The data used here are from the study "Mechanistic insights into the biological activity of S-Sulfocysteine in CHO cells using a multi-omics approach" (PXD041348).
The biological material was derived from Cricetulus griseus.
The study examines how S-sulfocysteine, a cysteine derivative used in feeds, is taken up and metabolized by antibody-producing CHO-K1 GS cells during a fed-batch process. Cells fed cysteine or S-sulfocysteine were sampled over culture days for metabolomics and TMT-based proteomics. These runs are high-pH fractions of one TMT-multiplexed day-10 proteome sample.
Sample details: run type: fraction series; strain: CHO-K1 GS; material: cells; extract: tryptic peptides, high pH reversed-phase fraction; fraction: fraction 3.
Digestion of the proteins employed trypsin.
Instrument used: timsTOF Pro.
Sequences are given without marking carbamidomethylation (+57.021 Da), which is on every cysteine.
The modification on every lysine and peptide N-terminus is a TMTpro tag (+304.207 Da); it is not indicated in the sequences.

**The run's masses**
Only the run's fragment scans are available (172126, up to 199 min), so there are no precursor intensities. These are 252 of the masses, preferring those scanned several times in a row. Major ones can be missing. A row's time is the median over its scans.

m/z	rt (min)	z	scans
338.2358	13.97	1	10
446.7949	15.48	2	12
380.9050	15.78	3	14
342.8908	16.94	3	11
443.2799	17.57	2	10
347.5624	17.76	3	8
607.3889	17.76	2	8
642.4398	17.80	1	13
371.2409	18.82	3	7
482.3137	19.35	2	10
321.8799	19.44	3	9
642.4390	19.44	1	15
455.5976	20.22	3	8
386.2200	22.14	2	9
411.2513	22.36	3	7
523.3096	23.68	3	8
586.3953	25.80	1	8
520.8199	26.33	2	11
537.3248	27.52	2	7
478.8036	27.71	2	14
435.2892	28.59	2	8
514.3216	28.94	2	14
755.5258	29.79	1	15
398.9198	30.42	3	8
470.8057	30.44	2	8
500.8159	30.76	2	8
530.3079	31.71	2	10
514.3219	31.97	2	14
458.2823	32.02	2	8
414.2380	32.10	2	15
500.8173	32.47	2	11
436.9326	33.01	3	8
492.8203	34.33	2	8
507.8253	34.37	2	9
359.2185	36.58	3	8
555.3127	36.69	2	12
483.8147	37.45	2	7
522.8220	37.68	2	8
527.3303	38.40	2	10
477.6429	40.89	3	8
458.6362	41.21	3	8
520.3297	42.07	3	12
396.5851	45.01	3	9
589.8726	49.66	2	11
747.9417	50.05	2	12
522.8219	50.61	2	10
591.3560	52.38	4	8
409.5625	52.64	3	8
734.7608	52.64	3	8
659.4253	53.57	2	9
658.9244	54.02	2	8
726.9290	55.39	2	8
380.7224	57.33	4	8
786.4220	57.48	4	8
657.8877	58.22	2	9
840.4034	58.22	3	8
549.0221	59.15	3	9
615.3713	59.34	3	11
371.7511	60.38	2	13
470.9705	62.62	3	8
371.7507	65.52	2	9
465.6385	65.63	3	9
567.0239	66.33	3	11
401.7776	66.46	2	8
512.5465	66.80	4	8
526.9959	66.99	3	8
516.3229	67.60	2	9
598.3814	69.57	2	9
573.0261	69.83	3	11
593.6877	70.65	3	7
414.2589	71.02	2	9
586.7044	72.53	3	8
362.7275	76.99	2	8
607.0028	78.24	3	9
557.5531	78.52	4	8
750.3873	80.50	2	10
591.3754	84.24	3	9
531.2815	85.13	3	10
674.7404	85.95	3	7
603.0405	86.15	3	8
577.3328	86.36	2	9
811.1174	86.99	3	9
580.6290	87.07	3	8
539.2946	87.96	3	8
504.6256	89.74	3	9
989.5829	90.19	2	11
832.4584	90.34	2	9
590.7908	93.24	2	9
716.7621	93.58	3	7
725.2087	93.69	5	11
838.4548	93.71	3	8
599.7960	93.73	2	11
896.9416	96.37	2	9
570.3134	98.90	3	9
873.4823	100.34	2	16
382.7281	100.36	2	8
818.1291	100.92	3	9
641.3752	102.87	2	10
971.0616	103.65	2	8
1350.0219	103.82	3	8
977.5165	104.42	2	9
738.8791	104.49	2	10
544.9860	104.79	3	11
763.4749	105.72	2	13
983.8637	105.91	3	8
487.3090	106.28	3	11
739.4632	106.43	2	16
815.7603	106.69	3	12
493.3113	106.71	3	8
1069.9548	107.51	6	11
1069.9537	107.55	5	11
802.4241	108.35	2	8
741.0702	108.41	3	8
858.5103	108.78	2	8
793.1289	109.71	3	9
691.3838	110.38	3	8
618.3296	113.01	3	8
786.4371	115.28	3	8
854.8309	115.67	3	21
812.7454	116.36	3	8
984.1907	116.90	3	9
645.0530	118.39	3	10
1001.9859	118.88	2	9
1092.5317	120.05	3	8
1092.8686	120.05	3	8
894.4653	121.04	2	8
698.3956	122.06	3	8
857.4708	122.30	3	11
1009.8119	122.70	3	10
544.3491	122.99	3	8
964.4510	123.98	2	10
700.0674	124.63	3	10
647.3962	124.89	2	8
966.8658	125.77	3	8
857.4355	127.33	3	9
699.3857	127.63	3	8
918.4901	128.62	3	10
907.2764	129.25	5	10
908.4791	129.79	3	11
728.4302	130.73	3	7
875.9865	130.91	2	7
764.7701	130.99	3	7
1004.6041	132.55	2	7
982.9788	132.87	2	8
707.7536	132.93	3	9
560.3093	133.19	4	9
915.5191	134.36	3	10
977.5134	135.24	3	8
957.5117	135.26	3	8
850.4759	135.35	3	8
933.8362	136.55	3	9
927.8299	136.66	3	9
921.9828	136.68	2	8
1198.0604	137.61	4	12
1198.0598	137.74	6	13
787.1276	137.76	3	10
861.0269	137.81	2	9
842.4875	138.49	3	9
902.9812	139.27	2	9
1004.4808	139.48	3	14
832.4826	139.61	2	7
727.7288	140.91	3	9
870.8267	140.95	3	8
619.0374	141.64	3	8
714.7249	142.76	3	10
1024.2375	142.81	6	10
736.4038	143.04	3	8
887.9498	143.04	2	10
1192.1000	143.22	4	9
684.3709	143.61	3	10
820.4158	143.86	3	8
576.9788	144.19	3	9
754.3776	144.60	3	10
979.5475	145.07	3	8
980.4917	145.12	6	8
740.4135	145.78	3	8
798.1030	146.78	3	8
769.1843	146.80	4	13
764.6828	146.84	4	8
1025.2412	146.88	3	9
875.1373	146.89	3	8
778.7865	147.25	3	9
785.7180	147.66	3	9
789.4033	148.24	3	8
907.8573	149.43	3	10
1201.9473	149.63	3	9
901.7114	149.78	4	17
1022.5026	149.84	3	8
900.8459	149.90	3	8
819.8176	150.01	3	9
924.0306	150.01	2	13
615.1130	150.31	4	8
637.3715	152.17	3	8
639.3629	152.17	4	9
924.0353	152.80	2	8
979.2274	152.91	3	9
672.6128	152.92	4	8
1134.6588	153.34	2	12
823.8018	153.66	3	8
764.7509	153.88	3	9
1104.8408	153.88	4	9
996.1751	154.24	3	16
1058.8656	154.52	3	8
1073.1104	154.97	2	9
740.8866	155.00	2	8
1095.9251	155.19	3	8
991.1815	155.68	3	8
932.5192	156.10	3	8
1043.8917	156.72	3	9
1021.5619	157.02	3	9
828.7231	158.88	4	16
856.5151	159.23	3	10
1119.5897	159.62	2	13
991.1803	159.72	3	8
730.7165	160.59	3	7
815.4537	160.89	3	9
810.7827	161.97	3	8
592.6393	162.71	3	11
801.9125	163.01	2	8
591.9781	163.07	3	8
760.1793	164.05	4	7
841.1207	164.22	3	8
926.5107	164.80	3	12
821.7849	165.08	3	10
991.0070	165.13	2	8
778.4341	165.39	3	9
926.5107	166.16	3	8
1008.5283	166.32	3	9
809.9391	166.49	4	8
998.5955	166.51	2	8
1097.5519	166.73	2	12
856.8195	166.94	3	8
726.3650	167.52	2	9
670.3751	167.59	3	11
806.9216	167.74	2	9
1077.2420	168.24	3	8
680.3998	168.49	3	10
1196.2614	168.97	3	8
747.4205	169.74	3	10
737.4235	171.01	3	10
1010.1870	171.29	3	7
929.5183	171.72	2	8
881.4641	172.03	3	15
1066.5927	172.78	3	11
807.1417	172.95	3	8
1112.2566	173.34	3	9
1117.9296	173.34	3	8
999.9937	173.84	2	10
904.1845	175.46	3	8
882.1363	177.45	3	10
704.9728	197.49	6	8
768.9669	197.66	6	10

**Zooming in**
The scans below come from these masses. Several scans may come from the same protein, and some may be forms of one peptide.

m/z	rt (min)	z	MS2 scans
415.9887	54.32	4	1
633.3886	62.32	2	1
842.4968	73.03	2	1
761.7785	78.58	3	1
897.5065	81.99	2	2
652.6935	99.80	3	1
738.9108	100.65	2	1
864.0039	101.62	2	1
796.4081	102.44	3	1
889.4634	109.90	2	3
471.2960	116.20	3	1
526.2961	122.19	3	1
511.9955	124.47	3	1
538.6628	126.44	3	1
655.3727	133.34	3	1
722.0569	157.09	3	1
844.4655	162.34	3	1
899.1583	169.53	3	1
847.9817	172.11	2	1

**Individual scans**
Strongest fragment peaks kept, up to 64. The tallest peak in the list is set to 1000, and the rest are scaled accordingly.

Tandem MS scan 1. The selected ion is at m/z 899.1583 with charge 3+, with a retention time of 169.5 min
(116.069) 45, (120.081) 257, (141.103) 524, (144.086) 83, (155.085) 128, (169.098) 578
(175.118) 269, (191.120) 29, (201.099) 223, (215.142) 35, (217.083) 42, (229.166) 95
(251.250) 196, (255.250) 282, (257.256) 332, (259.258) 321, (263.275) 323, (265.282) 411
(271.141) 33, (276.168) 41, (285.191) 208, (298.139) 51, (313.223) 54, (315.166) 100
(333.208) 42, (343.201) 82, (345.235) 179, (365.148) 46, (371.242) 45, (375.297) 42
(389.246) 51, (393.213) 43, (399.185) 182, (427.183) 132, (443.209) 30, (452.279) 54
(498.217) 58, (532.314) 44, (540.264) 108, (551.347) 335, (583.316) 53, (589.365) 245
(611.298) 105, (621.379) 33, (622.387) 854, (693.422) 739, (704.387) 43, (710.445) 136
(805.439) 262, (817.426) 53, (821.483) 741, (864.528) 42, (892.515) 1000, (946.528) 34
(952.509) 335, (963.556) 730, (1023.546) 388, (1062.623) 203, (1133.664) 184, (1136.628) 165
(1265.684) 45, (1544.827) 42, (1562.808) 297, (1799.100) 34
Peak identities: 892.515 = b6+, 622.387 = b3+, 821.483 = b5+, 693.422 = b4+, 963.556 = b7+, 169.098 = int. AP, 141.103 = int. AP-CO, 1023.546 = y9+, 952.509 = y8+, 551.347 = b2+, 1562.808 = y14+, 175.118 = y1+, 805.439 = y7+, 120.081 = F immonium, 589.365 = y5+, 1062.623 = b8+, 1133.664 = b9+, 1136.628 = y10+, 427.183 = int. PAEE, 540.264 = int. PAEEL, 611.298 = int. PAEELA, 452.279 = b1+, 817.426 = y15++, 389.246 = y3+, 298.139 = int. PAE, 1265.684 = y11+, 371.242 = y3-H2O+, 704.387 = y6+, 217.083 = int. TD, 864.528 = a6+, 276.168 = y2+, 946.528 = b7-NH3+, 271.141 = int. AAQ, 443.209 = int. AEEL
Call: FVAAQAAVAPAEELAFTDSLITR
Estimated confidence: 0.99

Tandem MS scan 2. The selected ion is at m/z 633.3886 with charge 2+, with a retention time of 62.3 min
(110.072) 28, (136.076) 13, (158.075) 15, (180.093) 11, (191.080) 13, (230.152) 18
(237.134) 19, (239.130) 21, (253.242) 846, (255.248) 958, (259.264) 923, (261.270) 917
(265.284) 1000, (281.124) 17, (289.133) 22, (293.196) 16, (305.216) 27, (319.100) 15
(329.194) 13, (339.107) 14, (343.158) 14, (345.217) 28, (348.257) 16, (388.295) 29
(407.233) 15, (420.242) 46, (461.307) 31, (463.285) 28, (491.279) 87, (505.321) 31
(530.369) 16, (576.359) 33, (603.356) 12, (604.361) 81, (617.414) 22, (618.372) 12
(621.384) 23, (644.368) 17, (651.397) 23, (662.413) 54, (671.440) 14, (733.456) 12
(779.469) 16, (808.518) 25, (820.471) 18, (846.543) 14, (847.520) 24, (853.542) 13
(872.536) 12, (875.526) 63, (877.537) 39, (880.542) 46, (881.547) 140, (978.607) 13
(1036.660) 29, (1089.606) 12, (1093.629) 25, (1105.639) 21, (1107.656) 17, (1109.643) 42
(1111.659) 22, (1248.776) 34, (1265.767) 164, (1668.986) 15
Peak identities: no ion series assigned
Call: not identified

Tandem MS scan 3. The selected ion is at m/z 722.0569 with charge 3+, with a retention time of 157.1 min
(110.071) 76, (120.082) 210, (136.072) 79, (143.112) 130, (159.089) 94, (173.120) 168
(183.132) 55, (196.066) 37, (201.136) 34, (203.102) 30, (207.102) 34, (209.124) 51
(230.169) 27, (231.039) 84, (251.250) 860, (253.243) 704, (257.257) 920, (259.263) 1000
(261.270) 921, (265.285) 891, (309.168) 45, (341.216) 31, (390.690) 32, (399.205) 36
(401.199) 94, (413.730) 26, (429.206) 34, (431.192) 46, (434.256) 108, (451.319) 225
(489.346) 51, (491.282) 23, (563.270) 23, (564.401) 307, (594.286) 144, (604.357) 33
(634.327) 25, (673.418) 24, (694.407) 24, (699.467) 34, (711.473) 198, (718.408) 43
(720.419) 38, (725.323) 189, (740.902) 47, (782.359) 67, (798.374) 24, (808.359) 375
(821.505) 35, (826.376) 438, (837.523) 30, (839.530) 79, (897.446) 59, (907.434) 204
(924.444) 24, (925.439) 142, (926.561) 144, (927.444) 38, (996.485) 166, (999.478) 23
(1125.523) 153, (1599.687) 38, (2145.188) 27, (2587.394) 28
Peak identities: 826.376 = b4+, 808.359 = b4-H2O+, 564.401 = y2+, 451.319 = y1+, 120.082 = F immonium, 907.434 = b5-H2O+, 711.473 = y3+, 725.323 = b3+, 996.485 = b6+, 1125.523 = b7+, 594.286 = b2+, 926.561 = y5+, 925.439 = b5+, 434.256 = b1+, 401.199 = int. TVAE, 839.530 = y4+, 897.446 = a5+, 720.419 = y10++, 798.374 = a4+
Call: ECMTVAEISQFLK
Estimated confidence: 0.99

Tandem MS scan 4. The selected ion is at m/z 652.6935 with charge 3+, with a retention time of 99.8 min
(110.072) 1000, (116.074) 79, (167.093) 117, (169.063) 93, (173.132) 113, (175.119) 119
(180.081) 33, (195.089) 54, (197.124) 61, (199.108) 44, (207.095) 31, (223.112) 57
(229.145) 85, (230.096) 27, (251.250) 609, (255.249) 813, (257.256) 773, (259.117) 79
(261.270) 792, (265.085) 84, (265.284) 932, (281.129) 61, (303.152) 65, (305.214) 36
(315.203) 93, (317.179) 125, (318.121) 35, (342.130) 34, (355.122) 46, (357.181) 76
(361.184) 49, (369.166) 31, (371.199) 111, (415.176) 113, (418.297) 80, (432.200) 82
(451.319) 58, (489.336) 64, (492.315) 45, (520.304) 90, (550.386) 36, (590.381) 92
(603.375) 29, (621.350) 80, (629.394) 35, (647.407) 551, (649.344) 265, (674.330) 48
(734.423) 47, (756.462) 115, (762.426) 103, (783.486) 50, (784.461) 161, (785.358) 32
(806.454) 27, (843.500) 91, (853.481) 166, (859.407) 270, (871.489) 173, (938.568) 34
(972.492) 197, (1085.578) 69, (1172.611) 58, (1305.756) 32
Peak identities: 110.072 = H immonium, 647.407 = b4+, 859.407 = y7+, 972.492 = y8+, 871.489 = b6+, 853.481 = b6-H2O+, 784.461 = b5+, 175.119 = y1+, 415.176 = y3-NH3+, 590.381 = b3+, 843.500 = a6+, 432.200 = y3+, 418.297 = b1+, 1085.578 = y9+, 489.336 = b2+, 281.129 = y4++, 1172.611 = y10+, 674.330 = y5+, 305.214 = intact tag, 318.121 = y2-NH3+, 629.394 = b4-H2O+, 785.358 = y6-NH3+
Call: IATGHSIIGQLEPCR
Estimated confidence: 0.99

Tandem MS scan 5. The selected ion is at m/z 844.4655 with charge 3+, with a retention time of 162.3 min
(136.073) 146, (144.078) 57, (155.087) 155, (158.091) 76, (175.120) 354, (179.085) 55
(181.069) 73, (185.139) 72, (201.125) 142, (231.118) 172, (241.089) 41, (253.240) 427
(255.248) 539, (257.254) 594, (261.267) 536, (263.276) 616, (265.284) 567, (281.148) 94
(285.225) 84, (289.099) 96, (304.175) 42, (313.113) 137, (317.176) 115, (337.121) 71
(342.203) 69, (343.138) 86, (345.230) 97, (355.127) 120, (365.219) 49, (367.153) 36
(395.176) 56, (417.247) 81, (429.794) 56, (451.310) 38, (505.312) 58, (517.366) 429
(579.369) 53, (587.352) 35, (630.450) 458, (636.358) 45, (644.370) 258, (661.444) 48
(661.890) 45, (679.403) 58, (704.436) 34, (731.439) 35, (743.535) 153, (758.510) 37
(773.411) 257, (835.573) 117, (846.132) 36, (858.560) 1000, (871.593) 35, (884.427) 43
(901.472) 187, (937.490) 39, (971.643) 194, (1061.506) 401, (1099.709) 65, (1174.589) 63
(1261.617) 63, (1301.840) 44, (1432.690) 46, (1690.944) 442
Peak identities: 858.560 = b5+, 630.450 = b3+, 517.366 = b2+, 1061.506 = y9+, 175.120 = y1+, 644.370 = y6+, 773.411 = y7+, 971.643 = b6+, 901.472 = y8+, 743.535 = b4+, 417.247 = y3+, 158.091 = y1-NH3+, 342.203 = int. LLD, 1099.709 = b7+, 1261.617 = y11+, 1174.589 = y10+, 1432.690 = y13+, 587.352 = y5+
Call: LVLLDLQGNSLCQEGGILER
Estimated confidence: 0.99

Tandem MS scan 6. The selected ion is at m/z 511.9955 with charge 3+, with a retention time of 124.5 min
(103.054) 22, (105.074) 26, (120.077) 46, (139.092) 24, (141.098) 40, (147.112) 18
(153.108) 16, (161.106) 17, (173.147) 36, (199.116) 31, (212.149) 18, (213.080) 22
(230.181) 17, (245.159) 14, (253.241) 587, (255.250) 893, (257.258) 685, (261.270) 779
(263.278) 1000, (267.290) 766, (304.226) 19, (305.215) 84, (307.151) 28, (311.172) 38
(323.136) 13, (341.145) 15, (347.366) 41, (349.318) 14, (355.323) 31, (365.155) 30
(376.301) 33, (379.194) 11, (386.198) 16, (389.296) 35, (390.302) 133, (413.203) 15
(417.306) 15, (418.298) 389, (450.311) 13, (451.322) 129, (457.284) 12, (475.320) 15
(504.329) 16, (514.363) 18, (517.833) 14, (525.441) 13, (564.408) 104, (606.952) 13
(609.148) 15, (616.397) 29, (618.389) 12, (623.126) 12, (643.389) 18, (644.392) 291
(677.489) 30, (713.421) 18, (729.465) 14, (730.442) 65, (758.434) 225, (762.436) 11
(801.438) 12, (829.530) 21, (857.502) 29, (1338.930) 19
Peak identities: 418.298 = b1+, 644.392 = b3+, 758.434 = b4+, 390.302 = a1+, 451.322 = y1+, 564.408 = y2+, 305.215 = intact tag, 730.442 = a4+, 677.489 = y3+, 857.502 = b5+, 616.397 = a3+
Call: LPENVLLK
Estimated confidence: 0.90

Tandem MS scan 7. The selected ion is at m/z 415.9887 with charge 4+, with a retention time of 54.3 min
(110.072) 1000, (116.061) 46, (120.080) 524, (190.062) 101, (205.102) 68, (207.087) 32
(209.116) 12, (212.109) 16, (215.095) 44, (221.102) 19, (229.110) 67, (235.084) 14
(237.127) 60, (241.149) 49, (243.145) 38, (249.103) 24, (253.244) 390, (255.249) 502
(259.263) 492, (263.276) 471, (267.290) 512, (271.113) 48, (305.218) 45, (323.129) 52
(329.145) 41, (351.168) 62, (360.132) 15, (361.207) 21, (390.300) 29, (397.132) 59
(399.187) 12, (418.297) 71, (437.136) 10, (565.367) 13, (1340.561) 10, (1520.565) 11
Peak identities: no ion series assigned
Call: unidentified

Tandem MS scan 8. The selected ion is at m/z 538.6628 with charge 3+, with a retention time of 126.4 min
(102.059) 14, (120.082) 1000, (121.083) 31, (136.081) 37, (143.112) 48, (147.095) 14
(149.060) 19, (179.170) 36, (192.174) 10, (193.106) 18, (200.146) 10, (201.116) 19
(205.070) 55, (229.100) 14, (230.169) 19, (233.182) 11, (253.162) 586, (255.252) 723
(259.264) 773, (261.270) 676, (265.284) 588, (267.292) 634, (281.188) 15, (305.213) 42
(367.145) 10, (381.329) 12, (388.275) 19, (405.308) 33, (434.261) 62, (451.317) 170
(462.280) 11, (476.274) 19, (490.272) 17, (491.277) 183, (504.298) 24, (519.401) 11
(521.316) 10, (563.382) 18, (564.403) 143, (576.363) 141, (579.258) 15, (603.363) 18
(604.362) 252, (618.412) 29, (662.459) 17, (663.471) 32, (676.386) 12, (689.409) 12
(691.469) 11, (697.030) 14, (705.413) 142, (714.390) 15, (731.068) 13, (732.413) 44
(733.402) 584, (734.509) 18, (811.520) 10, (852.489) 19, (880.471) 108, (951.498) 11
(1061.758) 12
Peak identities: 120.082 = F immonium, 733.402 = b4+, 604.362 = b3+, 491.277 = b2+, 451.317 = y1+, 564.403 = y2+, 705.413 = a4+, 576.363 = a3+, 880.471 = b5+, 434.261 = b1+, 305.213 = intact tag, 663.471 = y3+, 734.509 = y4+, 951.498 = b6+
Call: EGLEFAVIK
Estimated confidence: 0.99

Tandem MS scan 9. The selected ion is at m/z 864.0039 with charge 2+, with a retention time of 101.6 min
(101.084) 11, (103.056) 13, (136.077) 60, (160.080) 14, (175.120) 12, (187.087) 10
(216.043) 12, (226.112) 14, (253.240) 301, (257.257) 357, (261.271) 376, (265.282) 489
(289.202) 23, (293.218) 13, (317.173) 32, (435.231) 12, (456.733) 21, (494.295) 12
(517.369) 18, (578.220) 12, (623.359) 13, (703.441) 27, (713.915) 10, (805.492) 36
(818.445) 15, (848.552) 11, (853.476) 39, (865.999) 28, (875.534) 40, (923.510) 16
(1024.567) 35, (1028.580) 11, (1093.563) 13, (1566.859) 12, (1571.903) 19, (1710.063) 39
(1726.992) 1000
Peak identities: 875.534 = b5+, 1024.567 = y7+, 703.441 = b3+, 517.369 = b2+, 923.510 = y6+
Call: VIWTASDAQK
Estimated confidence: 0.90

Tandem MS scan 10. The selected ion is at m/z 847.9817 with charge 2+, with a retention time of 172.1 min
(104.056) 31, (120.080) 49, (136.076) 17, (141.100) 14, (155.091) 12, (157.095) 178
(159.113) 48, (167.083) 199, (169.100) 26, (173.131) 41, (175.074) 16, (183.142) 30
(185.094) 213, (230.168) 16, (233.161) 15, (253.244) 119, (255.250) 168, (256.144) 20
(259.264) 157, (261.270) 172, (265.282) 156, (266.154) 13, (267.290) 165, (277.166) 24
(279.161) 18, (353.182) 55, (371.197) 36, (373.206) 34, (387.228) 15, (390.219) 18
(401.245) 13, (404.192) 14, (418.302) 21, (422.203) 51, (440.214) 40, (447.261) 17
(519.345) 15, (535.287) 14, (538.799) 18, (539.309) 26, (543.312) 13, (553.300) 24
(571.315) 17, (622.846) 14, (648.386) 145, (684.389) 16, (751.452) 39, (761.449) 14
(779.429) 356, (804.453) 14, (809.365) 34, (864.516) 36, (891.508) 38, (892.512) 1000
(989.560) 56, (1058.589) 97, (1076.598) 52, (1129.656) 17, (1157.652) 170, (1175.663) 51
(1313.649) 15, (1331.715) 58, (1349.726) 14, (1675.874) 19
Peak identities: 892.512 = b5+, 779.429 = b4+, 1157.652 = b8-H2O+, 648.386 = b3+, 1058.589 = b7-H2O+, 1331.715 = b10-H2O+, 989.560 = b6+, 1076.598 = b7+, 1175.663 = b8+, 864.516 = a5+, 418.302 = b1+, 519.345 = b2+, 1349.726 = b10+
Call: LTEMLPSVSSILT
Estimated confidence: 0.99

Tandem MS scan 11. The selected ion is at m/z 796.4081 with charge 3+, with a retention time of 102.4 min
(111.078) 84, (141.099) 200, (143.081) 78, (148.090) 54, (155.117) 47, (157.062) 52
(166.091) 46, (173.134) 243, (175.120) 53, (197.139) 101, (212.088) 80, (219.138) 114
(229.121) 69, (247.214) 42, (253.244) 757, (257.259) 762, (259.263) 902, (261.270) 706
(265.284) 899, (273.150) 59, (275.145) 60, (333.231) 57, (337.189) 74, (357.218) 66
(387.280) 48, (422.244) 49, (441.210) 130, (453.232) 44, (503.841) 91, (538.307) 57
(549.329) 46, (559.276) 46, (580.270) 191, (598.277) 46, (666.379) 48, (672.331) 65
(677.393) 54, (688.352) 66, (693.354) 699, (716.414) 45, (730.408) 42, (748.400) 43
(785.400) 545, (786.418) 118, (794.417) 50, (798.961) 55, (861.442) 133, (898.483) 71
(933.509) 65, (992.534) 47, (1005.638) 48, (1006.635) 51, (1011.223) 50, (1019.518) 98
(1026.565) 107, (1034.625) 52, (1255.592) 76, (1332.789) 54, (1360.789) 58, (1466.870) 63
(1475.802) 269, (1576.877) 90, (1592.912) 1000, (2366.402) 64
Peak identities: 693.354 = b3+, 785.400 = y6+, 580.270 = b2+, 861.442 = b5+, 1026.565 = y8+, 1019.518 = b7+, 898.483 = y7+, 688.352 = y5+, 175.120 = y1+
Call: CDLPAASLNDQLPQHTFR
Estimated confidence: 0.99

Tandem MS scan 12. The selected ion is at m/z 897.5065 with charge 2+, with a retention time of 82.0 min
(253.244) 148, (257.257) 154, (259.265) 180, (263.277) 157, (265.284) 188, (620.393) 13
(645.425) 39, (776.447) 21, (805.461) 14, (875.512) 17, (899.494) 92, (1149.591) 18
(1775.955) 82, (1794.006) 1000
Peak identities: 1794.006 = p+, 645.425 = y3+, 776.447 = b4+, 1149.591 = b7+, 875.512 = b5+, 805.461 = y4+, 620.393 = a3+
Call: TEIQVNCPPK
Estimated confidence: 0.90

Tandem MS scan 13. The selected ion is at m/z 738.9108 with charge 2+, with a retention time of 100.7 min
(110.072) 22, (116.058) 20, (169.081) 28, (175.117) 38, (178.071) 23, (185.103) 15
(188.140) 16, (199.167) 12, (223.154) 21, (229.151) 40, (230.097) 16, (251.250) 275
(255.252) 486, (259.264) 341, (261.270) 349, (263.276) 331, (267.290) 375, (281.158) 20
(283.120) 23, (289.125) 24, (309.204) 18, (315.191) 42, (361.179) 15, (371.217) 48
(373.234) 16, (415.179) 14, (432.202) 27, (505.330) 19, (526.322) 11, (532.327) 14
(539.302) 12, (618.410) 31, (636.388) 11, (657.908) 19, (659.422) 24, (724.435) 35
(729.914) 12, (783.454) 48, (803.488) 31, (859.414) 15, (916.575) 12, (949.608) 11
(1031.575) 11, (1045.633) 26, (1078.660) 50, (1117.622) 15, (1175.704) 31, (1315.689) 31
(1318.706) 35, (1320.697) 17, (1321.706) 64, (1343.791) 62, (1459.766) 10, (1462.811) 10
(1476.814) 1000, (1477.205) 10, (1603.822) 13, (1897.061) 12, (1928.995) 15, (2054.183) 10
Compared with scan 4, the neutral mass is about 479.25 Da lighter. Recurring here: that scan's y1+, y3+ and y7+.
Peak identities: 1476.814 = p+, 175.117 = y1+, 803.488 = b5+, 618.410 = b3+, 432.202 = y3+, 1045.633 = b7+, 505.330 = b2+, 859.414 = y7+, 415.179 = y3-NH3+, 729.914 = p-H2O++, 916.575 = b6+
Call: SIIGQLEPCR
Estimated confidence: 0.70
Other possibilities: another sequence or form (0.30)

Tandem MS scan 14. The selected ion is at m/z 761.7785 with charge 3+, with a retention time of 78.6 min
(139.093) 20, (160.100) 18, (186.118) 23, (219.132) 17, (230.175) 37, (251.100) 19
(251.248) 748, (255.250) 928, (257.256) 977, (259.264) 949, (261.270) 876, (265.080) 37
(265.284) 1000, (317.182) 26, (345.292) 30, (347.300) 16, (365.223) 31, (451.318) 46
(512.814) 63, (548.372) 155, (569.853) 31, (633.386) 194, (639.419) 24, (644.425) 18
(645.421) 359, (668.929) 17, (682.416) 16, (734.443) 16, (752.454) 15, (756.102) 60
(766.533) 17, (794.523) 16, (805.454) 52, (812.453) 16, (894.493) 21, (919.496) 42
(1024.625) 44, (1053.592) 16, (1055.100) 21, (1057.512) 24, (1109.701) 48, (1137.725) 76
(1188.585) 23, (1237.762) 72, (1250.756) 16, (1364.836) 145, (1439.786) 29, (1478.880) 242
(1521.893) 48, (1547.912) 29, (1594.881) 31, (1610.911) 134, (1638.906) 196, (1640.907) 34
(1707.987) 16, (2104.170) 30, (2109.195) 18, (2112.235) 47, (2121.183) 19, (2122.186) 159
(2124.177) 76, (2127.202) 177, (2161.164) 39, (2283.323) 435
Compared with scan 12, this peptide measures about 489.32 Da heavier. Shared peaks include that scan's y3+ and y4+. Shifted by that mass: scan 12's b5+ to 1364.836 (b7+ here), b7+ to 1638.906 (b9+ here).
Peak identities: 2283.323 = p+, 645.421 = y3+, 1478.880 = b8+, 1638.906 = b9+, 633.386 = b6++, 548.372 = y2+, 1364.836 = b7+, 1610.911 = a9+, 512.814 = b4++, 756.102 = p-NH3+++, 805.454 = y4+, 451.318 = y1+, 1024.625 = b4+, 919.496 = y5+, 766.533 = a2+
Call: GKTEIQVNCPPK
Estimated confidence: 0.99

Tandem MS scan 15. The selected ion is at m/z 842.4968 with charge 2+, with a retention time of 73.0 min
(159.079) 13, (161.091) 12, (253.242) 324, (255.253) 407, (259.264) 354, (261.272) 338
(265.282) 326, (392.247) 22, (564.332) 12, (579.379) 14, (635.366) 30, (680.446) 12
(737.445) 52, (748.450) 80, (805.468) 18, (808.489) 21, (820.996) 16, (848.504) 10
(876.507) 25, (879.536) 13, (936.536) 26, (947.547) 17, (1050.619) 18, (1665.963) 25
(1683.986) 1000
Peak identities: 1683.986 = p+, 748.450 = b5+, 737.445 = y5+, 635.366 = b4+, 936.536 = y8+, 876.507 = b7+, 392.247 = b1+, 808.489 = y6+, 805.468 = b6+, 947.547 = b8+, 579.379 = y3+, 879.536 = y7+, 564.332 = b3+
Call: SATALGAAGTGAK
Estimated confidence: 0.90

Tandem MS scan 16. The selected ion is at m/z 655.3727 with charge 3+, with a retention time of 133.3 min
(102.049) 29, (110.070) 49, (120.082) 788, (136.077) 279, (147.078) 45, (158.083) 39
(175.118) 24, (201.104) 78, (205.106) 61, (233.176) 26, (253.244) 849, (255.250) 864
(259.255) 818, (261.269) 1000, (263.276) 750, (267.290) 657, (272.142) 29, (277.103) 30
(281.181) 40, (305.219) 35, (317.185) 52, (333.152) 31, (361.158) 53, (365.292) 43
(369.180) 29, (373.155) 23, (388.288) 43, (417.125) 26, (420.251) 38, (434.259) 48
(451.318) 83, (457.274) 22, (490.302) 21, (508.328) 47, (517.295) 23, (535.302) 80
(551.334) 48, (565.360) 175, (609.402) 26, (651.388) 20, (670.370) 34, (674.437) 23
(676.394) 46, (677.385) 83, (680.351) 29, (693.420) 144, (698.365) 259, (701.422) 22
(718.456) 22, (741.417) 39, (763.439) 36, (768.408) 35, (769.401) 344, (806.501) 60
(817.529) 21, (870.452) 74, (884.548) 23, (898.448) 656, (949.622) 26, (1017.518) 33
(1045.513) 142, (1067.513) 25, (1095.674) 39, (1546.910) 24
Peak identities: 120.082 = F immonium, 898.448 = b5+, 769.401 = b4+, 136.077 = Y immonium, 698.365 = b3+, 565.360 = y2+, 693.420 = y3+, 1045.513 = b6+, 451.318 = y1+, 535.302 = b2+, 870.452 = a5+, 806.501 = y4+, 434.259 = b1+, 676.394 = y3-NH3+, 670.370 = a3+, 1017.518 = a6+, 680.351 = b3-H2O+, 517.295 = b2-H2O+
Call: ETYAEFLLQNK
Estimated confidence: 0.99

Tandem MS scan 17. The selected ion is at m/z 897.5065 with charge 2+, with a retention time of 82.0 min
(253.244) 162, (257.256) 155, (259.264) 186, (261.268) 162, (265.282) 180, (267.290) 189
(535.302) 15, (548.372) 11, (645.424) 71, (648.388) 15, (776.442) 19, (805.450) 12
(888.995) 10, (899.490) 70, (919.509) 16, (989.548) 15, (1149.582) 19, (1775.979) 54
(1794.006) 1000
The same precursor as scan 12 and at about the same time. The peaks in common include that scan's b4+, b7+, y3+ and y4+.
Peak identities: 1794.006 = p+, 645.424 = y3+, 776.442 = b4+, 1149.582 = b7+, 919.509 = y5+, 535.302 = b2+, 989.548 = b6+, 648.388 = b3+, 805.450 = y4+, 548.372 = y2+, 888.995 = p-NH3++
Call: TEIQVNCPPK
Estimated confidence: 0.90

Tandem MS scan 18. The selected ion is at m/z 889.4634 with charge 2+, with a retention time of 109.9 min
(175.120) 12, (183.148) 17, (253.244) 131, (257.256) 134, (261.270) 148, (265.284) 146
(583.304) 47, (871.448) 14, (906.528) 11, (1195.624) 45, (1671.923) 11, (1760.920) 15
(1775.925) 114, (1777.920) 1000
Peak identities: 1777.920 = p+, 583.304 = b2+, 1195.624 = y11+, 871.448 = y8+, 175.120 = y1+
Call: YDPLNPLCPGATR
Estimated confidence: 0.90

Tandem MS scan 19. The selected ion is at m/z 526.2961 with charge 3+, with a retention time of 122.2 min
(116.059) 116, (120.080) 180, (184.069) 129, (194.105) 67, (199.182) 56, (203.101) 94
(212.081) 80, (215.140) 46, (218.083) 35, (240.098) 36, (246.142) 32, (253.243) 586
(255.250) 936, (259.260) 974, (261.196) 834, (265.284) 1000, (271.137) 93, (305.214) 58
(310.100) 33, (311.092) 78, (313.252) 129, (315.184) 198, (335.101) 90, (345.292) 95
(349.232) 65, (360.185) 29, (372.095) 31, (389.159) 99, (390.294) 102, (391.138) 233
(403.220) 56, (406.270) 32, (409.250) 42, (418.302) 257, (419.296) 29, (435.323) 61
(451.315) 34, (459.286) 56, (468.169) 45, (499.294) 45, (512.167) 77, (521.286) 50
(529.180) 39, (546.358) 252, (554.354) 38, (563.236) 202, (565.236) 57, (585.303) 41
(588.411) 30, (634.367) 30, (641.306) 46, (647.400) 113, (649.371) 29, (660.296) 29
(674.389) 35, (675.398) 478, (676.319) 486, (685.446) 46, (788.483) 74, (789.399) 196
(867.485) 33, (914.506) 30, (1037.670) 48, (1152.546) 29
Peak identities: 676.319 = y5+, 675.398 = b3+, 418.302 = b1+, 546.358 = b2+, 563.236 = y4+, 789.399 = y6+, 647.400 = a3+, 788.483 = b4+, 305.214 = intact tag
Call: LQELLLCNNR
Estimated confidence: 0.99

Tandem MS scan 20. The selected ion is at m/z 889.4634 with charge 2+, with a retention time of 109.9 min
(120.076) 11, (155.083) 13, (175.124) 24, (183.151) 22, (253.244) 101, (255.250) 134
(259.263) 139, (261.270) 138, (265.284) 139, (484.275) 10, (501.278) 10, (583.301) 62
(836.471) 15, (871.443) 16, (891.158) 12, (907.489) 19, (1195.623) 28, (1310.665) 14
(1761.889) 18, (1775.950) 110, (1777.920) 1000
The same precursor as scan 18 and at about the same time. Shared peaks include that scan's b2+, y8+ and y11+.
Peak identities: 1777.920 = p+, 583.301 = b2+, 1195.623 = y11+, 907.489 = b5+, 871.443 = y8+, 1310.665 = y12+, 501.278 = y5+
Call: YDPLNPLCPGATR
Estimated confidence: 0.90

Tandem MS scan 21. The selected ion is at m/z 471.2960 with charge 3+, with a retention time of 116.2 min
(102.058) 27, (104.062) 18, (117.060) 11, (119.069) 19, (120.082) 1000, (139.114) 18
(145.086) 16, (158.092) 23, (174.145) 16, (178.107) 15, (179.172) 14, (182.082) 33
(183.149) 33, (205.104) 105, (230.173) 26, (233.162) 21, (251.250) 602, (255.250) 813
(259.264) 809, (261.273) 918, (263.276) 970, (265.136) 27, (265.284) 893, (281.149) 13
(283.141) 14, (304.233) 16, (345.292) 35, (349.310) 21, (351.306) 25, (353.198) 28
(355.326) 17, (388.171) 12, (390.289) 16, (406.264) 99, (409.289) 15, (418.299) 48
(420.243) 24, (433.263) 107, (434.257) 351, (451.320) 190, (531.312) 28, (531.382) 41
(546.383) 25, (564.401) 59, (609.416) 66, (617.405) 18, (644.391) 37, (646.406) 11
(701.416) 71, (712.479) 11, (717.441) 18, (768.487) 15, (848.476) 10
Peak identities: 120.082 = F immonium, 434.257 = b1+, 451.320 = y1+, 406.264 = a1+, 701.416 = b4+, 564.401 = y2+, 644.391 = b3+, 531.312 = b2+, 768.487 = y4+, 848.476 = b5+
Call: EPLGFIK
Estimated confidence: 0.98

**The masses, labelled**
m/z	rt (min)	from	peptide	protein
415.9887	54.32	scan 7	unknown	-
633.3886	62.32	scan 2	unknown	-
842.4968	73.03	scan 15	SATALGAAGTGAK	Pus1
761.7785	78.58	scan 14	GKTEIQVNCPPK	Synaptophysin like 1 (A0A8C2MJ11)
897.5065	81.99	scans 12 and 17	TEIQVNCPPK	Synaptophysin like 1 (A0A8C2MJ11)
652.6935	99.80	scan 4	IATGHSIIGQLEPCR	Synaptophysin like 1 (A0A8C2MJ11)
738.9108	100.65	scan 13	SIIGQLEPCR (uncertain)	Synaptophysin like 1 (A0A8C2MJ11), if the peptide is right
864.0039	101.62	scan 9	VIWTASDAQK	Rabggta
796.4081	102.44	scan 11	CDLPAASLNDQLPQHTFR	Rabggta
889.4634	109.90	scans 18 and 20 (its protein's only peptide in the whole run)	YDPLNPLCPGATR	Galt (rests on one peptide)
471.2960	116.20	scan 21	EPLGFIK	Synaptophysin like 1 (A0A8C2MJ11)
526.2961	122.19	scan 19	LQELLLCNNR	Rabggta
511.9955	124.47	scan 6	LPENVLLK	Rabggta
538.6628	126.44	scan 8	EGLEFAVIK	Pus1
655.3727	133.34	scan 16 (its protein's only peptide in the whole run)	ETYAEFLLQNK	Kinetochore protein NUF2 (A0A8C2M9Q1) (rests on one peptide)
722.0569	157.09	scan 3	ECMTVAEISQFLK	Arl5a
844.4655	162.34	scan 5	LVLLDLQGNSLCQEGGILER	Rabggta
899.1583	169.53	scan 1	FVAAQAAVAPAEELAFTDSLITR	Rabggta
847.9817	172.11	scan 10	LTEMLPSVSSILT	Rabggta

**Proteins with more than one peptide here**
- Scans 1, 5, 6, 9, 10, 11 and 19: 7 peptides of Geranylgeranyl transferase type-2 subunit alpha (Rabggta, G3HDD1). These scans cover residues 151-173, 203-210, 302-329, 510-519 and 535-567 of its 567 residues.
- Scans 4, 12, 14, 17 and 21: 4 peptides of Synaptophysin like 1 (A0A8C2MJ11). These scans cover residues 31-37, 56-67 and 180-194 of its 259 residues. Scan 13 may belong here too.
- Scans 8 and 15: 2 peptides of Pseudouridylate synthase 1 homolog (Pus1, A0A8C2MLU4). These scans cover residues 284-292 and 409-421 of its 436 residues.